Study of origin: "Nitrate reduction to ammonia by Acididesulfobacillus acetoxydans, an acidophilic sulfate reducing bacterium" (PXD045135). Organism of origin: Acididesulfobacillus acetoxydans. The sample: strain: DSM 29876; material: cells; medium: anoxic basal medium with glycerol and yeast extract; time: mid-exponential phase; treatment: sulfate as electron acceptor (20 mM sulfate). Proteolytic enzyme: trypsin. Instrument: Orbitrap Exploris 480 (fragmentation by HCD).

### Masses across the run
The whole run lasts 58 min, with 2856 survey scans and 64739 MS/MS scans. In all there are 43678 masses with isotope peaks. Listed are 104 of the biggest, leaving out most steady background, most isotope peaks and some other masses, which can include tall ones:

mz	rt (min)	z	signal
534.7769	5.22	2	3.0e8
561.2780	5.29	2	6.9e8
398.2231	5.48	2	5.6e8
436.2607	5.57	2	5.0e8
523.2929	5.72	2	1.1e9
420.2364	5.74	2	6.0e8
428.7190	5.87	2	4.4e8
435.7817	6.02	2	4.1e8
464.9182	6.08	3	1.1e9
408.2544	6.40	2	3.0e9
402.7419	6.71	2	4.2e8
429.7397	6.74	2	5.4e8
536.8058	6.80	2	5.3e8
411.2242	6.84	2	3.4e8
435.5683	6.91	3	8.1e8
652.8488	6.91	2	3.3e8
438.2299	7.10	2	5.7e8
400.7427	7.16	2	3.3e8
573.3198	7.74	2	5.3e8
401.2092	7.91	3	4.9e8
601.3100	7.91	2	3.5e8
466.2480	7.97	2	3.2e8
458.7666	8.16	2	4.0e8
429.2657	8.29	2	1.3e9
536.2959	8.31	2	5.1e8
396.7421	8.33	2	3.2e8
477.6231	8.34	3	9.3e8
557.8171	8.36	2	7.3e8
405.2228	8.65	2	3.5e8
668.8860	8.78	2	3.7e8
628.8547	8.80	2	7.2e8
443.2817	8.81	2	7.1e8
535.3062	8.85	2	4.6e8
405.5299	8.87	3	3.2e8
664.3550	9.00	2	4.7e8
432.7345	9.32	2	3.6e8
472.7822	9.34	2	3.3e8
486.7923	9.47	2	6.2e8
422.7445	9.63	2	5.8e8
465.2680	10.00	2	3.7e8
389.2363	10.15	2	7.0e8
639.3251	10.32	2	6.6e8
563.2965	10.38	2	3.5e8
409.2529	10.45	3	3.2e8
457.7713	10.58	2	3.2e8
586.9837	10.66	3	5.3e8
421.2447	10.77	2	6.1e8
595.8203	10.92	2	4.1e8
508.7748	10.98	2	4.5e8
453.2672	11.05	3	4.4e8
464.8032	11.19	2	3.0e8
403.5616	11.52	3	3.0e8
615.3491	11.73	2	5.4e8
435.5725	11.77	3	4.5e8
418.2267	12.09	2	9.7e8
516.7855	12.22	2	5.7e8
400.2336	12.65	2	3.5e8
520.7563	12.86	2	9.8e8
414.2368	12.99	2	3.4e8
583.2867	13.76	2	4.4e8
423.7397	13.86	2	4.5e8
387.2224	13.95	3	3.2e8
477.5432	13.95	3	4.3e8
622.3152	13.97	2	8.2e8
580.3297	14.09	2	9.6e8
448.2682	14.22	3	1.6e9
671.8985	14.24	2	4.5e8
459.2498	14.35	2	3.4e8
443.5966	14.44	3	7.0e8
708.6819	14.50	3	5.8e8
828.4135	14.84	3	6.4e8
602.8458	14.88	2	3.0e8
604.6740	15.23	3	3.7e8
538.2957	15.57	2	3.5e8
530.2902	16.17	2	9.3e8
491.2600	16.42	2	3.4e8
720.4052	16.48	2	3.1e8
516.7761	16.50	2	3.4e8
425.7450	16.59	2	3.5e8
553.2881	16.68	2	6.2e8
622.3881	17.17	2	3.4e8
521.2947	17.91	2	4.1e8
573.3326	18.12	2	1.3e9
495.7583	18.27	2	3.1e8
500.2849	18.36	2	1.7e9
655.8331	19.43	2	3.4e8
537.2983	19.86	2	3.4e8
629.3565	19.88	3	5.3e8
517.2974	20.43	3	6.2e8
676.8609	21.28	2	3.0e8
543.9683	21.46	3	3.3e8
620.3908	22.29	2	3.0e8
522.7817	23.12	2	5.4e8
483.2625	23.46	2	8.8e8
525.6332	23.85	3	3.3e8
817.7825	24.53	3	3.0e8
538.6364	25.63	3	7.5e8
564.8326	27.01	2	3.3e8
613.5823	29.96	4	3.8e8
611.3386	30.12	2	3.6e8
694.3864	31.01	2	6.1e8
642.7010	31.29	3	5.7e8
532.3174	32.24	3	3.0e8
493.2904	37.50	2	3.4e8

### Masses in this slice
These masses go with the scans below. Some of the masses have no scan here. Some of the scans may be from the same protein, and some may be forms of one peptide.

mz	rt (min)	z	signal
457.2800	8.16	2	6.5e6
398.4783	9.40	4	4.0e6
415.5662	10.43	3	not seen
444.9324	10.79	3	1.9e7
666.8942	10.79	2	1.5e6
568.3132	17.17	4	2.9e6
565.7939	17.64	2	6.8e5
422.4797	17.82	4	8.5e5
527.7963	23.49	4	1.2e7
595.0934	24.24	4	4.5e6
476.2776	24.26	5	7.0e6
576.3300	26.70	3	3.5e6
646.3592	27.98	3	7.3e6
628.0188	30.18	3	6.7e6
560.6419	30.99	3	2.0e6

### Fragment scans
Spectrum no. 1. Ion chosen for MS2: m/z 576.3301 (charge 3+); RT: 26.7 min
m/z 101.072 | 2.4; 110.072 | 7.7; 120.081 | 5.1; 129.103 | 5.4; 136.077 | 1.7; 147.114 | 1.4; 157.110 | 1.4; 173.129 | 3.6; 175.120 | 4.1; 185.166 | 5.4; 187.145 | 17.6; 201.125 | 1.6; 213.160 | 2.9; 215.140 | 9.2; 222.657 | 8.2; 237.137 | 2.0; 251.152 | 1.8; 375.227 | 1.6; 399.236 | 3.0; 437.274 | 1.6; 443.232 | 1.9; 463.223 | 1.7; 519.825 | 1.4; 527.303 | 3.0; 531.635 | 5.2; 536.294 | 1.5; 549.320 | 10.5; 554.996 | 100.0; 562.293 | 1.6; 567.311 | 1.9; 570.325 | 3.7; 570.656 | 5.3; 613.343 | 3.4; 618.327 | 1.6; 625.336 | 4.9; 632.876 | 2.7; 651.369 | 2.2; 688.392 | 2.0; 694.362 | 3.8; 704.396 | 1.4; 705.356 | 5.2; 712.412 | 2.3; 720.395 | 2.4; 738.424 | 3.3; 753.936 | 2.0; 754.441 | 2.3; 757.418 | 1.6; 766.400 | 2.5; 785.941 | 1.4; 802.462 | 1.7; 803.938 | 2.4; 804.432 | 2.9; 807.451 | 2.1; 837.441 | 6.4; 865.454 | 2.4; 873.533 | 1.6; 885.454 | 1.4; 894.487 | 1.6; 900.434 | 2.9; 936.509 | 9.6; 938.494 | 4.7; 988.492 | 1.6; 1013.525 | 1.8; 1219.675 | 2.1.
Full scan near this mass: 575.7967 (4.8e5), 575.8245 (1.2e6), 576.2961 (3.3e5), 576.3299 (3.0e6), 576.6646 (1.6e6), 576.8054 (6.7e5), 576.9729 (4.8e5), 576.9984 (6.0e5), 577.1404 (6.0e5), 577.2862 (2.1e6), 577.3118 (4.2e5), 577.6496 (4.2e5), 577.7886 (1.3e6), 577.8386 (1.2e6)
Possible identities: {"RLEPELM(ox)LVADRLR": 0.90}
Protein: Methionine biosynthesis MetW (DEACI_0197, A0A8S0WVG6)
Identified fragments: {"554.996": "parent-CH4SO^3+", "222.657": "y3^2+", "570.656": "parent-NH3^3+", "625.336": "b5", "175.120": "y1", "570.325": "parent-H2O^3+", "613.343": "y5-NH3", "738.424": "b6", "399.236": "b3", "720.395": "b12^2+", "712.412": "y6-NH3", "754.441": "y13-CH4SO^2+ M+1", "1219.675": "b11-CH4SO", "753.936": "y13-CH4SO^2+", "443.232": "b7^2+", "157.110": "y1-H2O", "885.454": "b7", "785.941": "y13^2+"}

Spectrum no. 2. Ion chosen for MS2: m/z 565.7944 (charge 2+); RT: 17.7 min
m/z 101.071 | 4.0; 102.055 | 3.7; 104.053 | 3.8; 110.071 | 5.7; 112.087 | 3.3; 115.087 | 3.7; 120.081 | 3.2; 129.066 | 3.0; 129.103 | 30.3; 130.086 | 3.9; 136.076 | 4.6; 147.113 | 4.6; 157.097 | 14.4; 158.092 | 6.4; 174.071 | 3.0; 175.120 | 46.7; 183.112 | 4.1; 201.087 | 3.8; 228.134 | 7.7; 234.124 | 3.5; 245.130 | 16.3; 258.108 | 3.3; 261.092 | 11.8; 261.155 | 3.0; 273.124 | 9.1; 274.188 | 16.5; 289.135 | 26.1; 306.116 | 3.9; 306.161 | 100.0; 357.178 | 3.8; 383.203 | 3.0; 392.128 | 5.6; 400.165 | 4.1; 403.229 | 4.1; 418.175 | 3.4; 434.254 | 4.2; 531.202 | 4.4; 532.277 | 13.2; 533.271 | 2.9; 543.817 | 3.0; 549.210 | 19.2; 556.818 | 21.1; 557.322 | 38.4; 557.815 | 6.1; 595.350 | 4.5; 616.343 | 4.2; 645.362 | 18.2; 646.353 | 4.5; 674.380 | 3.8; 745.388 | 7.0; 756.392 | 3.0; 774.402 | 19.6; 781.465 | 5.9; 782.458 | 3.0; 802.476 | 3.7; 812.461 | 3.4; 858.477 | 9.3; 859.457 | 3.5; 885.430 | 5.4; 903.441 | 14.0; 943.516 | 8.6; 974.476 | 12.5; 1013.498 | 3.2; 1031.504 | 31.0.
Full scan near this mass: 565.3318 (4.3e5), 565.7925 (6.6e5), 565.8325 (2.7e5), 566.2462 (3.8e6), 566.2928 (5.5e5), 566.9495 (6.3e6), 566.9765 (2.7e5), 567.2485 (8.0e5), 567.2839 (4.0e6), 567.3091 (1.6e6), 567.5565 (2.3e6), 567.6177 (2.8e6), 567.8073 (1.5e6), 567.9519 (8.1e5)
Possible identities: {"VGAEELEEVR": 0.99}
Protein: Methionine biosynthesis MetW (DEACI_0197, A0A8S0WVG6)
Identified fragments: {"175.120": "y1", "1031.504": "y9", "129.103": "a2", "774.402": "y6", "645.362": "y5", "274.188": "y2", "157.097": "b2", "903.441": "y7", "532.277": "y4", "974.476": "y8", "228.134": "b3", "158.092": "y1-NH3", "885.430": "y7-H2O", "403.229": "y3", "357.178": "b4", "102.055": "E immonium", "258.108": "int GAE", "112.087": "R-NH3 immonium", "1013.498": "y9-H2O", "756.392": "y6-H2O"}

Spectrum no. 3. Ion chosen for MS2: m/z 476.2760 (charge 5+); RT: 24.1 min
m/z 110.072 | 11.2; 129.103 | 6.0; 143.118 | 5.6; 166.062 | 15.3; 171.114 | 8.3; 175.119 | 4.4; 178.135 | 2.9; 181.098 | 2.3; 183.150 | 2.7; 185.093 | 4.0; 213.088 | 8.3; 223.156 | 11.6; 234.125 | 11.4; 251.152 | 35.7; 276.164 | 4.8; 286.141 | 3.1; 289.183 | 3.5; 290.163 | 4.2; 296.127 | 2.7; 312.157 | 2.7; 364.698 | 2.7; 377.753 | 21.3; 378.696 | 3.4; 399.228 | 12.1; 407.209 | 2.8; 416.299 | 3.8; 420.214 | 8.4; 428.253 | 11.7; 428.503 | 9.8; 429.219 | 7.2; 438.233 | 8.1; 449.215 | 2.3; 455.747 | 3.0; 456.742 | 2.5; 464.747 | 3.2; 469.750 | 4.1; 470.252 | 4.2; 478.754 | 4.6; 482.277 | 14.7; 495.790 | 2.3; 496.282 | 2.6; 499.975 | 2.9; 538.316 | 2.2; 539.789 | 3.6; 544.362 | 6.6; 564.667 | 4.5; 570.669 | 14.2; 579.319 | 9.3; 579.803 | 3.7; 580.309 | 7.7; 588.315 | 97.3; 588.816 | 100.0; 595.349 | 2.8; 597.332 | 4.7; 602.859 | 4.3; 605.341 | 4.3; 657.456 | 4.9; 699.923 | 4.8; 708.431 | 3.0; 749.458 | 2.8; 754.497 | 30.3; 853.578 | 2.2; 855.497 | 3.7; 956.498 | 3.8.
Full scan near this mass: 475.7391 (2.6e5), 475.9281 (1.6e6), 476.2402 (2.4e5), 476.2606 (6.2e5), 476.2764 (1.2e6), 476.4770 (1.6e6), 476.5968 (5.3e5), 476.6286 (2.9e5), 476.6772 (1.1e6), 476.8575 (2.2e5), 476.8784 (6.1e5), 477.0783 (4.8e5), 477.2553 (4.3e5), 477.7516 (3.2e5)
Possible identities: {"LGLDPTAPDVHLGHTVPLQKLR": 0.99}
Protein: Tyrosine--tRNA ligase (tyrS, A0A8S0XV30)
Identified fragments: {"754.497": "y6", "377.753": "y6^2+", "570.669": "y15^3+", "399.228": "b4", "110.072": "H immonium", "579.319": "b6-H2O", "171.114": "b2", "544.362": "y4", "143.118": "a2", "699.923": "y12^2+", "597.332": "b6", "175.119": "y1", "416.299": "y3", "855.497": "y15^2+", "286.141": "int GLD", "499.975": "y13^3+", "749.458": "y13^2+", "312.157": "int PDV", "496.282": "b5", "449.215": "int PDVH", "538.316": "y14^3+", "853.578": "y7"}

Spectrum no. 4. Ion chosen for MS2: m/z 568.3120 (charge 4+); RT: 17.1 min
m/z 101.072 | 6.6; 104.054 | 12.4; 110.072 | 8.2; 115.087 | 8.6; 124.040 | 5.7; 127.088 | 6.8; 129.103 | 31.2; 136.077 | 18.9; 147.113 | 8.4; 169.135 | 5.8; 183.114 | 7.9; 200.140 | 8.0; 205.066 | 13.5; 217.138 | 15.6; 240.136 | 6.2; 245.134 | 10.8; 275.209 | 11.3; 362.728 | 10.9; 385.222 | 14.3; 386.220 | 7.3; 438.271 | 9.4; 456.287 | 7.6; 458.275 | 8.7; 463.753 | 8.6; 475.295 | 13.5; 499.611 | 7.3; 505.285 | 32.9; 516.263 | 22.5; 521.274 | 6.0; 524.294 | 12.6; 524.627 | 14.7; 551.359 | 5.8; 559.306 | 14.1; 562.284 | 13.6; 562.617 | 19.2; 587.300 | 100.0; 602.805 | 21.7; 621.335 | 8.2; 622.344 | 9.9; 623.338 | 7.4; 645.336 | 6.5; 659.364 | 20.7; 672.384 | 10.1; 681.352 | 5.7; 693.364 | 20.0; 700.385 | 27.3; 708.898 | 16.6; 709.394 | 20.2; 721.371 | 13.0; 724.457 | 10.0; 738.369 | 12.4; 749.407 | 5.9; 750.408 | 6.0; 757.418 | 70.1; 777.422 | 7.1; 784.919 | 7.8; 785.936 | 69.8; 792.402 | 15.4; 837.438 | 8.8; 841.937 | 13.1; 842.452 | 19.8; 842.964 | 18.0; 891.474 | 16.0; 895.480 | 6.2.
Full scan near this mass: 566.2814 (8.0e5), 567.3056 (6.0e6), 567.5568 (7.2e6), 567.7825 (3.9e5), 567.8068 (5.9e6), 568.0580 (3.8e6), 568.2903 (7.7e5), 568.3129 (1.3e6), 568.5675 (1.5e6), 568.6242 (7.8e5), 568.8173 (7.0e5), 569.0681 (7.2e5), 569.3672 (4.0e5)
Possible identities: {"RVEMALGPVTRTEAGNLAEKK": 0.90}
Protein: ATP phosphoribosyltransferase regulatory subunit (hisZ, A0A8S0VXX7)
Identified fragments: {"587.300": "b5", "757.418": "y14^2+", "785.936": "y15^2+", "505.285": "y14^3+", "129.103": "y1-H2O", "700.385": "b6", "516.263": "b4", "659.364": "y12^2+", "709.394": "y13^2+ M+1", "708.898": "y13^2+", "524.627": "y15^3+ M+1", "385.222": "b3", "559.306": "a5", "475.295": "y4", "841.937": "b16^2+", "524.294": "y15^3+", "104.054": "M immonium", "275.209": "y2", "837.438": "b8-NH3", "458.275": "int VTRT", "147.113": "y1", "784.919": "b15^2+", "777.422": "y15-NH3^2+"}

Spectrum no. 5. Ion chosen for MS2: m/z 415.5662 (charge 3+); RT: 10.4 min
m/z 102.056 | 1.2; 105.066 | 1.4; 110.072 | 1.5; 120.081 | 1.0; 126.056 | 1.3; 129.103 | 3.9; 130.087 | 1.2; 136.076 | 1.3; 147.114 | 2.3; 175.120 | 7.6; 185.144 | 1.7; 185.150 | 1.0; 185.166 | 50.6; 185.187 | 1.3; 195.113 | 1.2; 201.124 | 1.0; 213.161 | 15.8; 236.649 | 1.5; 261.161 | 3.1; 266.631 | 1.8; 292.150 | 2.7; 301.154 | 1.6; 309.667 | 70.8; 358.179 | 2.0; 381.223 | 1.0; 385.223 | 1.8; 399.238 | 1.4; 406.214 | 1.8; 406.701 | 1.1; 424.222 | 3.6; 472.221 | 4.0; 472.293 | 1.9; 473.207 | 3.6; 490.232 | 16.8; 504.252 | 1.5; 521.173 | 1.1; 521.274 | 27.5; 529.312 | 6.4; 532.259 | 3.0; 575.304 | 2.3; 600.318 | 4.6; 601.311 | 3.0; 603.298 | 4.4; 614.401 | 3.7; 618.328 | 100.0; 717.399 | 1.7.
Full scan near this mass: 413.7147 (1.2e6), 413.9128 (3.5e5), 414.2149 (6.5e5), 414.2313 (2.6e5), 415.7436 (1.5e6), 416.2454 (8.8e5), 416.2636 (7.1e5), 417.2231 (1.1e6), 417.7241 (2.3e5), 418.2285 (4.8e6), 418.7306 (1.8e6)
Possible identities: {"RVEM(ox)ALGPVTR": 0.90}
Protein: ATP phosphoribosyltransferase regulatory subunit (hisZ, A0A8S0VXX7)
Identified fragments: {"175.120": "y1", "529.312": "y5", "603.298": "b5", "532.259": "b4", "575.304": "a5", "472.293": "y4", "385.223": "b3", "266.631": "b4^2+", "236.649": "y4^2+", "102.056": "E immonium", "120.081": "b2-NH3^2+"}

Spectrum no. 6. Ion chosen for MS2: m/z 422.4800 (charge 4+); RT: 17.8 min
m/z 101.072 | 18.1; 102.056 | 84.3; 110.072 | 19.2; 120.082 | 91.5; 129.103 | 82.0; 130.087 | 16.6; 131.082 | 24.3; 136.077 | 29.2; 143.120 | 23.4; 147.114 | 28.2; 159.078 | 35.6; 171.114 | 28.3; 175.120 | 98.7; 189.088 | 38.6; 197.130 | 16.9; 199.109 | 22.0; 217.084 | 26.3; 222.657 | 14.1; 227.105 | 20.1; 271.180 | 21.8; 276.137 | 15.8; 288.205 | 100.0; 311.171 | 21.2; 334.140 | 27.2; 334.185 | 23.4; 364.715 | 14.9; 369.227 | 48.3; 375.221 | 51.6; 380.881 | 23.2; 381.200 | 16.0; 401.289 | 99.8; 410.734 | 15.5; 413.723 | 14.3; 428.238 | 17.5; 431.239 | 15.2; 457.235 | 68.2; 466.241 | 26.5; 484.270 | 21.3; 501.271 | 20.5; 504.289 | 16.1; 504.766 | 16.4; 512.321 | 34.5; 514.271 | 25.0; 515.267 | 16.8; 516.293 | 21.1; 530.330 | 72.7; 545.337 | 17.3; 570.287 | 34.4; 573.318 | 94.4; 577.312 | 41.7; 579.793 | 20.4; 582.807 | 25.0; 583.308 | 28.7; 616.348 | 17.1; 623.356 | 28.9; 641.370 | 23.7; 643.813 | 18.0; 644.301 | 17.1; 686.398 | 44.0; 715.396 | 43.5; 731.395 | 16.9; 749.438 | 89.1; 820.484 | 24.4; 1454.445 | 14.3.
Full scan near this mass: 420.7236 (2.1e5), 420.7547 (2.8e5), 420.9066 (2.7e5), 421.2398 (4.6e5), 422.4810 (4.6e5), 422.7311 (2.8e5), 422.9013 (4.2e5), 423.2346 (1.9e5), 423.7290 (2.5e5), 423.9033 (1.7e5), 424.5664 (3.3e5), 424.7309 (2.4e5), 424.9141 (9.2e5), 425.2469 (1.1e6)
Possible identities: {"SETRKPMTPEELLR": 0.90}
Protein: Tyrosine--tRNA ligase (tyrS, A0A8S0XV30)
Identified fragments: {"288.205": "y2", "401.289": "y3", "175.120": "y1", "102.056": "E immonium", "530.330": "y4", "457.235": "b8-H2O^2+", "189.088": "a2", "512.321": "y4-H2O", "570.287": "b10-H2O^2+", "466.241": "b8^2+", "217.084": "b2", "641.370": "y5-H2O", "271.180": "y2-NH3", "643.813": "b11^2+"}

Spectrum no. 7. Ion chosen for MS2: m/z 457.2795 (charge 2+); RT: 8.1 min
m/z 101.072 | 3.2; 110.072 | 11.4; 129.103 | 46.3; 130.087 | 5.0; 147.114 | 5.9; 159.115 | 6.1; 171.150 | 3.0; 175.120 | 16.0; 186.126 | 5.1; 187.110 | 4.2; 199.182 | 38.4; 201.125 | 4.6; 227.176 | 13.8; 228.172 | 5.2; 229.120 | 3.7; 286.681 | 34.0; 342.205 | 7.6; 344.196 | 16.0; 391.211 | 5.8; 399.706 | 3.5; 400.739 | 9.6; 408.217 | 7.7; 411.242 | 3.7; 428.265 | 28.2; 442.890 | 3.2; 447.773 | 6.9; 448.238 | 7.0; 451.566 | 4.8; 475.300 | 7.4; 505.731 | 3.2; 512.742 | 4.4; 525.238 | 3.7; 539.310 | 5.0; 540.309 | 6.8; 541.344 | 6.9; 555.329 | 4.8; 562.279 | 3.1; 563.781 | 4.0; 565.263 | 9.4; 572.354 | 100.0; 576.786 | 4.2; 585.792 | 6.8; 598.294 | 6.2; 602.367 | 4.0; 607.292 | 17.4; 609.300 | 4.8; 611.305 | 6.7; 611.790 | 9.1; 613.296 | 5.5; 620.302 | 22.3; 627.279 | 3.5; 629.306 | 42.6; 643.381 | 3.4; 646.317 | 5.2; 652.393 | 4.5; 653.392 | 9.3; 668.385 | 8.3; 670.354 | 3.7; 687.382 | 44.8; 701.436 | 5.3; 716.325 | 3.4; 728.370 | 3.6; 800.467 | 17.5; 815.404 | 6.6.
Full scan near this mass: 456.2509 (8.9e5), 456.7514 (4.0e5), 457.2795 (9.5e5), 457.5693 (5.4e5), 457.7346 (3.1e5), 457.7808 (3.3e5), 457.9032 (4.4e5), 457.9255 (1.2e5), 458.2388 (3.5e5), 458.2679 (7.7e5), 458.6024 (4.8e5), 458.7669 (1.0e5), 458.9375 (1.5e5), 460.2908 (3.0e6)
Possible identities: {"ILDPAKTR": 0.95}
Protein: Tyrosine--tRNA ligase (tyrS, A0A8S0XV30)
Identified fragments: {"572.354": "y5", "687.382": "y6", "199.182": "a2", "286.681": "y5^2+", "800.467": "y7", "344.196": "y6^2+", "175.120": "y1", "227.176": "b2", "400.739": "y7^2+", "342.205": "b3", "475.300": "y4", "555.329": "y5-NH3", "201.125": "int LD-CO", "229.120": "int LD", "670.354": "y6-NH3"}

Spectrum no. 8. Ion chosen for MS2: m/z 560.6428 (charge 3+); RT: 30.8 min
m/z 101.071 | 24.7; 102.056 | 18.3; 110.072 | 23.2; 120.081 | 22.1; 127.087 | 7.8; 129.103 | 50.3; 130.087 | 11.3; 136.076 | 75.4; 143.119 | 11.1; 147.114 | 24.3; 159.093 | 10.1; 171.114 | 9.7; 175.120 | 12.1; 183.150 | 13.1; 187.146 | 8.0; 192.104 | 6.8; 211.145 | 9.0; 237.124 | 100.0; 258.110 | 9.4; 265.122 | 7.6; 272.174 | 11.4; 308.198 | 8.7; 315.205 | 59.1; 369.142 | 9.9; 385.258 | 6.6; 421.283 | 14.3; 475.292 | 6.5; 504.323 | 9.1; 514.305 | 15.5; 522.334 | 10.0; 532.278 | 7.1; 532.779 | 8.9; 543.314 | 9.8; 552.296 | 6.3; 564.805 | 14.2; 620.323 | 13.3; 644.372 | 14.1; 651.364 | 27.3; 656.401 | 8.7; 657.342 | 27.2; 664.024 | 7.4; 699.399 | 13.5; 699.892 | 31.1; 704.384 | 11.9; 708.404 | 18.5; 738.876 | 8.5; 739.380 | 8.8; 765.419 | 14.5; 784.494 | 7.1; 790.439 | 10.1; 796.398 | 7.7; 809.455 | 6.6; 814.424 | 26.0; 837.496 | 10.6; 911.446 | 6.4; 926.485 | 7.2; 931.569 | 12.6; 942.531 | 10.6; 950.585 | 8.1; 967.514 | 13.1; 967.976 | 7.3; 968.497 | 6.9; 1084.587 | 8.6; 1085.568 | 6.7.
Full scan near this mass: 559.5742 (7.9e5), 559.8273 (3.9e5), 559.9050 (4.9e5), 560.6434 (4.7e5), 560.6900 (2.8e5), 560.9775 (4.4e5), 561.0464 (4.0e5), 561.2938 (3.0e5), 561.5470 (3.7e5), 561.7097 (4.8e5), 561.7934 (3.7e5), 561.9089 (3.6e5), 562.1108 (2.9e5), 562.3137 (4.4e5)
Possible identities: {"TYQEQVFKILDPAK": 0.99}
Protein: Tyrosine--tRNA ligase (tyrS, A0A8S0XV30)
Identified fragments: {"237.124": "a2", "136.076": "Y immonium", "315.205": "y3", "129.103": "y1-H2O", "699.892": "y12-NH3^2+", "101.071": "Q immonium", "147.114": "y1", "120.081": "F immonium", "708.404": "y12^2+", "102.056": "E immonium", "644.372": "y11^2+", "699.399": "y12-H2O^2+", "931.569": "y8", "130.087": "y1-NH3", "543.314": "y5", "258.110": "int QE", "656.401": "y6", "265.122": "b2", "784.494": "y7"}

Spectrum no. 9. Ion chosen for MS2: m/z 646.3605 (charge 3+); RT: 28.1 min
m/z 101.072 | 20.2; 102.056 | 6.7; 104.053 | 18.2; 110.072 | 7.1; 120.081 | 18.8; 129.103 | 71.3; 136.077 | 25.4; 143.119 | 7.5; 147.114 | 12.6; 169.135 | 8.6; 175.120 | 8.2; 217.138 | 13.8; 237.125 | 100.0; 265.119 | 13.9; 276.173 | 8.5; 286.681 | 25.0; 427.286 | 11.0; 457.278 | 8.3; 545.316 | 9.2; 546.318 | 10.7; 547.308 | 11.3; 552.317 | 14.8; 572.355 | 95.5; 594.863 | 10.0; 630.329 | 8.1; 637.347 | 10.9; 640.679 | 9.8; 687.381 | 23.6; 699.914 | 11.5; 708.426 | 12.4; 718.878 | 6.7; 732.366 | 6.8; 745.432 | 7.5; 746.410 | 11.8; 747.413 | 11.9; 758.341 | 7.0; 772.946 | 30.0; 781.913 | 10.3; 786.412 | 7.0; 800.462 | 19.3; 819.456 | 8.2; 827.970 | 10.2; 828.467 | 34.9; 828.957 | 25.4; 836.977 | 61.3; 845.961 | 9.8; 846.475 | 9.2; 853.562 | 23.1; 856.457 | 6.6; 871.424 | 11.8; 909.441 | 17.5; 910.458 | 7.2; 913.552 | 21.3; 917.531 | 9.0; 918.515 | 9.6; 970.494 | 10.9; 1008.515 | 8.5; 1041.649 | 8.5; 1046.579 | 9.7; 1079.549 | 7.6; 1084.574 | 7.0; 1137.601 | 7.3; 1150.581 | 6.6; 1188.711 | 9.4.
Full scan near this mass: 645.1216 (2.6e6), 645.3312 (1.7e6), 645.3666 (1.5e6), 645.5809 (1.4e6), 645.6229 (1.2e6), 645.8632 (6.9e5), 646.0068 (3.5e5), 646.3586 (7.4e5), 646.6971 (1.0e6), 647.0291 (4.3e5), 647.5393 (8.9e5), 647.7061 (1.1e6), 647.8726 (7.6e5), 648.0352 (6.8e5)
Compared with scan 8, this peptide measures about 257.15 Da heavier. Recurring here: that scan's b2. Moved by the same mass: scan 8's y3 to 572.355 (y5 here), y5 to 800.462 (y7 here), y6 to 913.552 (y8 here), y7 to 1041.649 (y9 here), y8 to 1188.711 (y10 here).
Possible identities: {"TYQEQVFKILDPAKTR": 0.99}
Protein: Tyrosine--tRNA ligase (tyrS, A0A8S0XV30)
Identified fragments: {"237.125": "a2", "572.355": "y5", "836.977": "y14^2+", "828.467": "y14-NH3^2+", "772.946": "y13^2+", "136.077": "Y immonium", "286.681": "y5^2+", "687.381": "y6", "913.552": "y8", "101.072": "Q immonium", "800.462": "y7", "120.081": "F immonium", "265.119": "b2", "708.426": "y12^2+", "699.914": "y12-NH3^2+", "827.970": "y14-H2O^2+", "594.863": "y10^2+", "640.679": "parent-NH3^3+", "918.515": "y15^2+", "1188.711": "y10", "276.173": "int FK", "1041.649": "y9", "457.278": "y8^2+", "175.120": "y1", "1137.601": "b9", "102.056": "E immonium"}

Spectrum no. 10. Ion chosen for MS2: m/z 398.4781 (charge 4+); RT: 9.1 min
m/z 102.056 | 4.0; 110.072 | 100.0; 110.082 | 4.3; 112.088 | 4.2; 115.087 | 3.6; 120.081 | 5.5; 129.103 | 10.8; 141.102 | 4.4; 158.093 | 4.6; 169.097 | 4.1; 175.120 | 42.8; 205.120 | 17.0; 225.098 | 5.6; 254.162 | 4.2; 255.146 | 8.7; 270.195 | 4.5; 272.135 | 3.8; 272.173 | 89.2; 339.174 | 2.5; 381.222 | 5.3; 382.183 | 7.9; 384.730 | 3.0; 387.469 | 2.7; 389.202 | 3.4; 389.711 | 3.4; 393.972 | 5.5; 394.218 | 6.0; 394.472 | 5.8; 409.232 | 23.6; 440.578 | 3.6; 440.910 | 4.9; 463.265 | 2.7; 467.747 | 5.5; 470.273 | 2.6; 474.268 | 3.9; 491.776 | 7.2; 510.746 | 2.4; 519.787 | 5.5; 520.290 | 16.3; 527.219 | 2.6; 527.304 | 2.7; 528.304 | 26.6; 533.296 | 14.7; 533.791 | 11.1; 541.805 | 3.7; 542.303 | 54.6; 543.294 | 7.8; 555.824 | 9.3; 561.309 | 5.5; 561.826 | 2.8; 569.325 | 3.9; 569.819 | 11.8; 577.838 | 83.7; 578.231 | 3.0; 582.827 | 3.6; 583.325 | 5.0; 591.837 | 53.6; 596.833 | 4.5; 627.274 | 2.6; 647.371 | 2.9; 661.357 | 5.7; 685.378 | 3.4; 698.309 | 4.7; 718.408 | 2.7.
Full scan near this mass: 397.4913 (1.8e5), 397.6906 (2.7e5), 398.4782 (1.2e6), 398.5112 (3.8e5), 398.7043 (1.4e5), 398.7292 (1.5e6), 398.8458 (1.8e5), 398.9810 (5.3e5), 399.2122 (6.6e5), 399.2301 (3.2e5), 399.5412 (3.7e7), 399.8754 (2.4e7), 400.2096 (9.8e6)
Possible identities: {"RLEAGLREGTVHPR": 0.99}
Protein: Tyrosine--tRNA ligase (tyrS, A0A8S0XV30)
Identified fragments: {"110.072": "H immonium", "272.173": "y2", "542.303": "b10^2+", "591.837": "b11^2+", "175.120": "y1", "409.232": "y3", "205.120": "y3^2+", "533.296": "b10-H2O^2+", "533.791": "b10-NH3^2+", "255.146": "y2-NH3", "491.776": "b9^2+", "394.218": "parent-NH3^4+", "394.472": "parent-NH3^4+ M+1", "661.357": "y12^2+", "393.972": "parent-H2O^4+", "467.747": "y8-NH3^2+", "561.309": "y10^2+", "381.222": "b3-H2O", "583.325": "b11-NH3^2+", "440.910": "b12^3+ M+1", "158.093": "y1-NH3", "270.195": "b2", "596.833": "y11^2+", "112.088": "R-NH3 immonium", "254.162": "y2-H2O", "102.056": "E immonium", "440.578": "b12^3+", "582.827": "b11-H2O^2+", "389.202": "y7-H2O^2+", "527.304": "b5", "463.265": "b8^2+", "470.273": "b4"}

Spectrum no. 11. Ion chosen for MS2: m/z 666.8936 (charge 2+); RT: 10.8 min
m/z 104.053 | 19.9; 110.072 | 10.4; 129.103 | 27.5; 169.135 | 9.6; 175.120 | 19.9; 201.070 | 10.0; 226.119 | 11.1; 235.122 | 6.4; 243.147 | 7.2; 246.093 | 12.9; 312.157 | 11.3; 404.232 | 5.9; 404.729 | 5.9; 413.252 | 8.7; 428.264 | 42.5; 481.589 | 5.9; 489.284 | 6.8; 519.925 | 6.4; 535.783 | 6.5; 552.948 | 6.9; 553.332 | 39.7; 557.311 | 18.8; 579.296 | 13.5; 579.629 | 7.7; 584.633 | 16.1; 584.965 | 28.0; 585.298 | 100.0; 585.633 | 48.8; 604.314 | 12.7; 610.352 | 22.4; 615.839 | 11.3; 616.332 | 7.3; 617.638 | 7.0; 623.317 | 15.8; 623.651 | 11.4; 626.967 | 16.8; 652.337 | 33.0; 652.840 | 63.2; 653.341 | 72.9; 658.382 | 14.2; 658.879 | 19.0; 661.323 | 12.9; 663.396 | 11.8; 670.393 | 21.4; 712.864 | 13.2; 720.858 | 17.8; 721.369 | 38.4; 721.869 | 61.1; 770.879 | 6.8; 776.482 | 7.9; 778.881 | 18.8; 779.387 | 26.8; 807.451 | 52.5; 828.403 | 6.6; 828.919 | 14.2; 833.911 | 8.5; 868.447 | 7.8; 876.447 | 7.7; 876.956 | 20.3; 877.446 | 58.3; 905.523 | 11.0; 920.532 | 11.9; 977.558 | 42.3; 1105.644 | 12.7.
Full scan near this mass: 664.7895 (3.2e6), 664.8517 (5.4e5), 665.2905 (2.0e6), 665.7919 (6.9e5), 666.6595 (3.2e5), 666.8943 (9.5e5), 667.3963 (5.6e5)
Possible identities: {"INKGLHIEPGVR": 0.99}
Protein: Methionine biosynthesis MetW (DEACI_0197, A0A8S0WVG6)
Identified fragments: {"807.451": "y7", "428.264": "y4", "977.558": "y9", "553.332": "y10^2+", "610.352": "y11^2+", "670.393": "y6", "175.120": "y1", "658.879": "parent-NH3^2+ M+1", "557.311": "y5", "658.382": "parent-NH3^2+", "1105.644": "y10", "920.532": "y8", "663.396": "b6", "905.523": "b8", "110.072": "H immonium", "413.252": "b4", "776.482": "b7", "489.284": "y9^2+", "404.232": "y7^2+"}

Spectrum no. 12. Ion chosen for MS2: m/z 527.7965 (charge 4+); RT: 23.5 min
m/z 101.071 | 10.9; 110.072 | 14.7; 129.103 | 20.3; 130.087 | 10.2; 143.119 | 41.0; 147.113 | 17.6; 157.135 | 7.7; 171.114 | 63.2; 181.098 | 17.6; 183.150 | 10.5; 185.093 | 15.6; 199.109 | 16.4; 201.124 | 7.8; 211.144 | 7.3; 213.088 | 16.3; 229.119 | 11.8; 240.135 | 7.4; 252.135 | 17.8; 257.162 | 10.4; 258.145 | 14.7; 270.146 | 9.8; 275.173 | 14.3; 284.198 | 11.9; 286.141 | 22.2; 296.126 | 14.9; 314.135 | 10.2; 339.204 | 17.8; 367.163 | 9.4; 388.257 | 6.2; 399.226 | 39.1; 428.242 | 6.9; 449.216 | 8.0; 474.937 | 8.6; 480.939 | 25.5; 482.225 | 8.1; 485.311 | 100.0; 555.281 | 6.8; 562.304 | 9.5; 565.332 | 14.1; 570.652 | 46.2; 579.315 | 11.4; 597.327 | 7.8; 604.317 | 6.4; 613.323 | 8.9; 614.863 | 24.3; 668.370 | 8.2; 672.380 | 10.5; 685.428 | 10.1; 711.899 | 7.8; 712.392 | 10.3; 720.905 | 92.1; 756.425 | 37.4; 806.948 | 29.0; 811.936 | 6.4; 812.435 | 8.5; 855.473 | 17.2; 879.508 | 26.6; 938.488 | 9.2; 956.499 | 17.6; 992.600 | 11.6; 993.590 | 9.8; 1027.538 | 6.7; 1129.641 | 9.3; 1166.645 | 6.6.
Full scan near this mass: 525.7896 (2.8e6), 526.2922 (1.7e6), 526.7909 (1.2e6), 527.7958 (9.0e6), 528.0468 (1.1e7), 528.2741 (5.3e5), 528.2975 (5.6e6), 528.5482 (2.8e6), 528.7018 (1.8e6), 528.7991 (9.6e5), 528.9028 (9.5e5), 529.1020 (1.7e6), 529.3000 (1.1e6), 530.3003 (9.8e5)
Compared with scan 3, the neutral mass is about 269.19 Da lighter. Shared peaks include scan 3's b2, b4 and b6. Shifted by that mass, divided by the ion's charge: that scan's y3 to 147.113 (y1 here), y4 to 275.173 (y2 here), y6 to 485.311 (y4 here), y12^2+ to 565.332 (y10^2+ here), y13^2+ to 614.863 (y11^2+ here).
Possible identities: {"LGLDPTAPDVHLGHTVPLQK": 0.99}
Protein: Tyrosine--tRNA ligase (tyrS, A0A8S0XV30)
Identified fragments: {"485.311": "y4", "720.905": "y13^2+", "171.114": "b2", "570.652": "y16^3+", "143.119": "a2", "399.226": "b4", "756.425": "y14^2+", "806.948": "y15^2+", "879.508": "y8", "480.939": "y13^3+", "614.863": "y11^2+", "286.141": "int GLD", "129.103": "y1-H2O", "252.135": "int PTA-H2O", "339.204": "int PLQ", "147.113": "y1", "181.098": "int PT-H2O", "855.473": "y16^2+", "199.109": "int PT", "213.088": "int DP", "185.093": "int DP-CO", "296.126": "int DPT-H2O", "258.145": "y2-NH3", "110.072": "H immonium", "275.173": "y2", "565.332": "y10^2+", "284.198": "b3", "229.119": "int LD", "992.600": "y9", "579.315": "b6-H2O", "101.071": "Q immonium", "183.150": "int PL-CO", "672.380": "y12^2+", "257.162": "y2-H2O", "712.392": "y13-NH3^2+", "314.135": "int DPT", "130.087": "y1-NH3", "685.428": "y6", "270.146": "int PTA", "562.304": "int PDVHL", "812.435": "b16^2+", "668.370": "b7", "482.225": "int PTAPD", "449.216": "int PDVH", "201.124": "int TV", "711.899": "y13-H2O^2+", "597.327": "b6", "211.144": "int PL", "388.257": "y3"}

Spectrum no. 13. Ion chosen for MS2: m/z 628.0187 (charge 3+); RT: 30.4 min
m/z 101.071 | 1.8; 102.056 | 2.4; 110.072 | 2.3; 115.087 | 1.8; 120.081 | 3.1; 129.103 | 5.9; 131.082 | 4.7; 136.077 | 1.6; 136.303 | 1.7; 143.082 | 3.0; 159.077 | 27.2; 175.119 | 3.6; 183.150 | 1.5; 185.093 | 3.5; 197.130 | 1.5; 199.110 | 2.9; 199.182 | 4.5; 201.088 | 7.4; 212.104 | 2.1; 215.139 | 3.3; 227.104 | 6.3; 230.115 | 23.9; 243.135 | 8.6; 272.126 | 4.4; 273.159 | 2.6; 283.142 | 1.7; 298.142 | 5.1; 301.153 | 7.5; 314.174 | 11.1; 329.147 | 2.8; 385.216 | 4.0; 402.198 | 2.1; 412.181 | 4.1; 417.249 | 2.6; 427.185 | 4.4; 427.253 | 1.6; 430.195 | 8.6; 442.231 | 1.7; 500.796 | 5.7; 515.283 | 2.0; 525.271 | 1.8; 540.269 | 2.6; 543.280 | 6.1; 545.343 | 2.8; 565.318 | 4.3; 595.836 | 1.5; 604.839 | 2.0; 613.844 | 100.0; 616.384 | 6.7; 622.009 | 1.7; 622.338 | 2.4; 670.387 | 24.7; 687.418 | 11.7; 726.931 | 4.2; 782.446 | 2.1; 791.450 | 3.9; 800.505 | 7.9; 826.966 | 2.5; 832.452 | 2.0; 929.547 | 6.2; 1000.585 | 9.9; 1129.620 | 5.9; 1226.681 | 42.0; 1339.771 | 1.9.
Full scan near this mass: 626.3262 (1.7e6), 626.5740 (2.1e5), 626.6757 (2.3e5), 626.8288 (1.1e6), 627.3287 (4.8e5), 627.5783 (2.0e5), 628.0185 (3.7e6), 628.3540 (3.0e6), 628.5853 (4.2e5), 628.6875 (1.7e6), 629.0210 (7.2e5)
Possible identities: {"TGAAEIIPEAELAAKLER": 0.99}
Protein: Tyrosine--tRNA ligase (tyrS, A0A8S0XV30)
Identified fragments: {"613.844": "y11^2+", "1226.681": "y11", "159.077": "b2", "670.387": "y12^2+", "230.115": "b3", "687.418": "y6", "314.174": "int AEI", "1000.585": "y9", "430.195": "b5", "243.135": "int EI", "800.505": "y7", "301.153": "b4", "201.088": "int AE", "616.384": "y5", "227.104": "int PE", "929.547": "y8", "543.280": "b6", "1129.620": "y10", "500.796": "y9^2+", "298.142": "int PEA", "131.082": "a2", "272.126": "int AAE", "427.185": "int PEAE", "565.318": "y10^2+", "726.931": "y13^2+", "412.181": "b5-H2O", "791.450": "y14^2+", "175.119": "y1", "215.139": "int EI-CO", "143.082": "int AA", "199.110": "int PE-CO", "329.147": "int GAAE", "545.343": "y4", "540.269": "int PEAEL", "273.159": "a4", "417.249": "y3", "826.966": "y15^2+", "102.056": "E immonium", "622.338": "parent-NH3^3+", "402.198": "a5", "782.446": "y14-H2O^2+", "212.104": "b3-H2O", "515.283": "a6", "604.839": "y11-H2O^2+", "1339.771": "y12", "525.271": "b6-H2O", "115.087": "int AA-CO", "622.009": "parent-H2O^3+", "283.142": "b4-H2O"}

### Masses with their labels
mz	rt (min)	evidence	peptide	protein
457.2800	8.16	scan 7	ILDPAKTR	tyrS
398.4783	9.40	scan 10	RLEAGLREGTVHPR	tyrS
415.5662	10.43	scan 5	RVEM(ox)ALGPVTR	hisZ
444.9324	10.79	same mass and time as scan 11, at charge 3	INKGLHIEPGVR	Methionine biosynthesis MetW (A0A8S0WVG6)
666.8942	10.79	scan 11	INKGLHIEPGVR	Methionine biosynthesis MetW (A0A8S0WVG6)
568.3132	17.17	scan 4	RVEMALGPVTRTEAGNLAEKK	hisZ
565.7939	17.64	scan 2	VGAEELEEVR	Methionine biosynthesis MetW (A0A8S0WVG6)
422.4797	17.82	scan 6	SETRKPMTPEELLR	tyrS
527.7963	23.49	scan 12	LGLDPTAPDVHLGHTVPLQK	tyrS
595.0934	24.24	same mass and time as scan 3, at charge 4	LGLDPTAPDVHLGHTVPLQKLR	tyrS
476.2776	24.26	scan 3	LGLDPTAPDVHLGHTVPLQKLR	tyrS
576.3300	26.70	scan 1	RLEPELM(ox)LVADRLR	Methionine biosynthesis MetW (A0A8S0WVG6)
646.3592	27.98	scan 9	TYQEQVFKILDPAKTR	tyrS
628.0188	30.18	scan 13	TGAAEIIPEAELAAKLER	tyrS
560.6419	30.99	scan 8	TYQEQVFKILDPAK	tyrS

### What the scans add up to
- Scans 1, 2 and 11: 3 peptides of Methionine biosynthesis MetW (DEACI_0197, A0A8S0WVG6). These scans cover residues 184-193, 246-259 and 265-276 of its 518 residues.
- Scans 3, 6, 7, 8, 9, 10, 12 and 13: 8 peptides of Tyrosine--tRNA ligase (tyrS, A0A8S0XV30). These scans cover residues 70-87, 99-120, 147-160, 164-179 and 334-347 of its 463 residues.
- Scans 4 and 5: 2 peptides of ATP phosphoribosyltransferase regulatory subunit (hisZ, A0A8S0VXX7). These scans cover residues 354-374 of its 382 residues.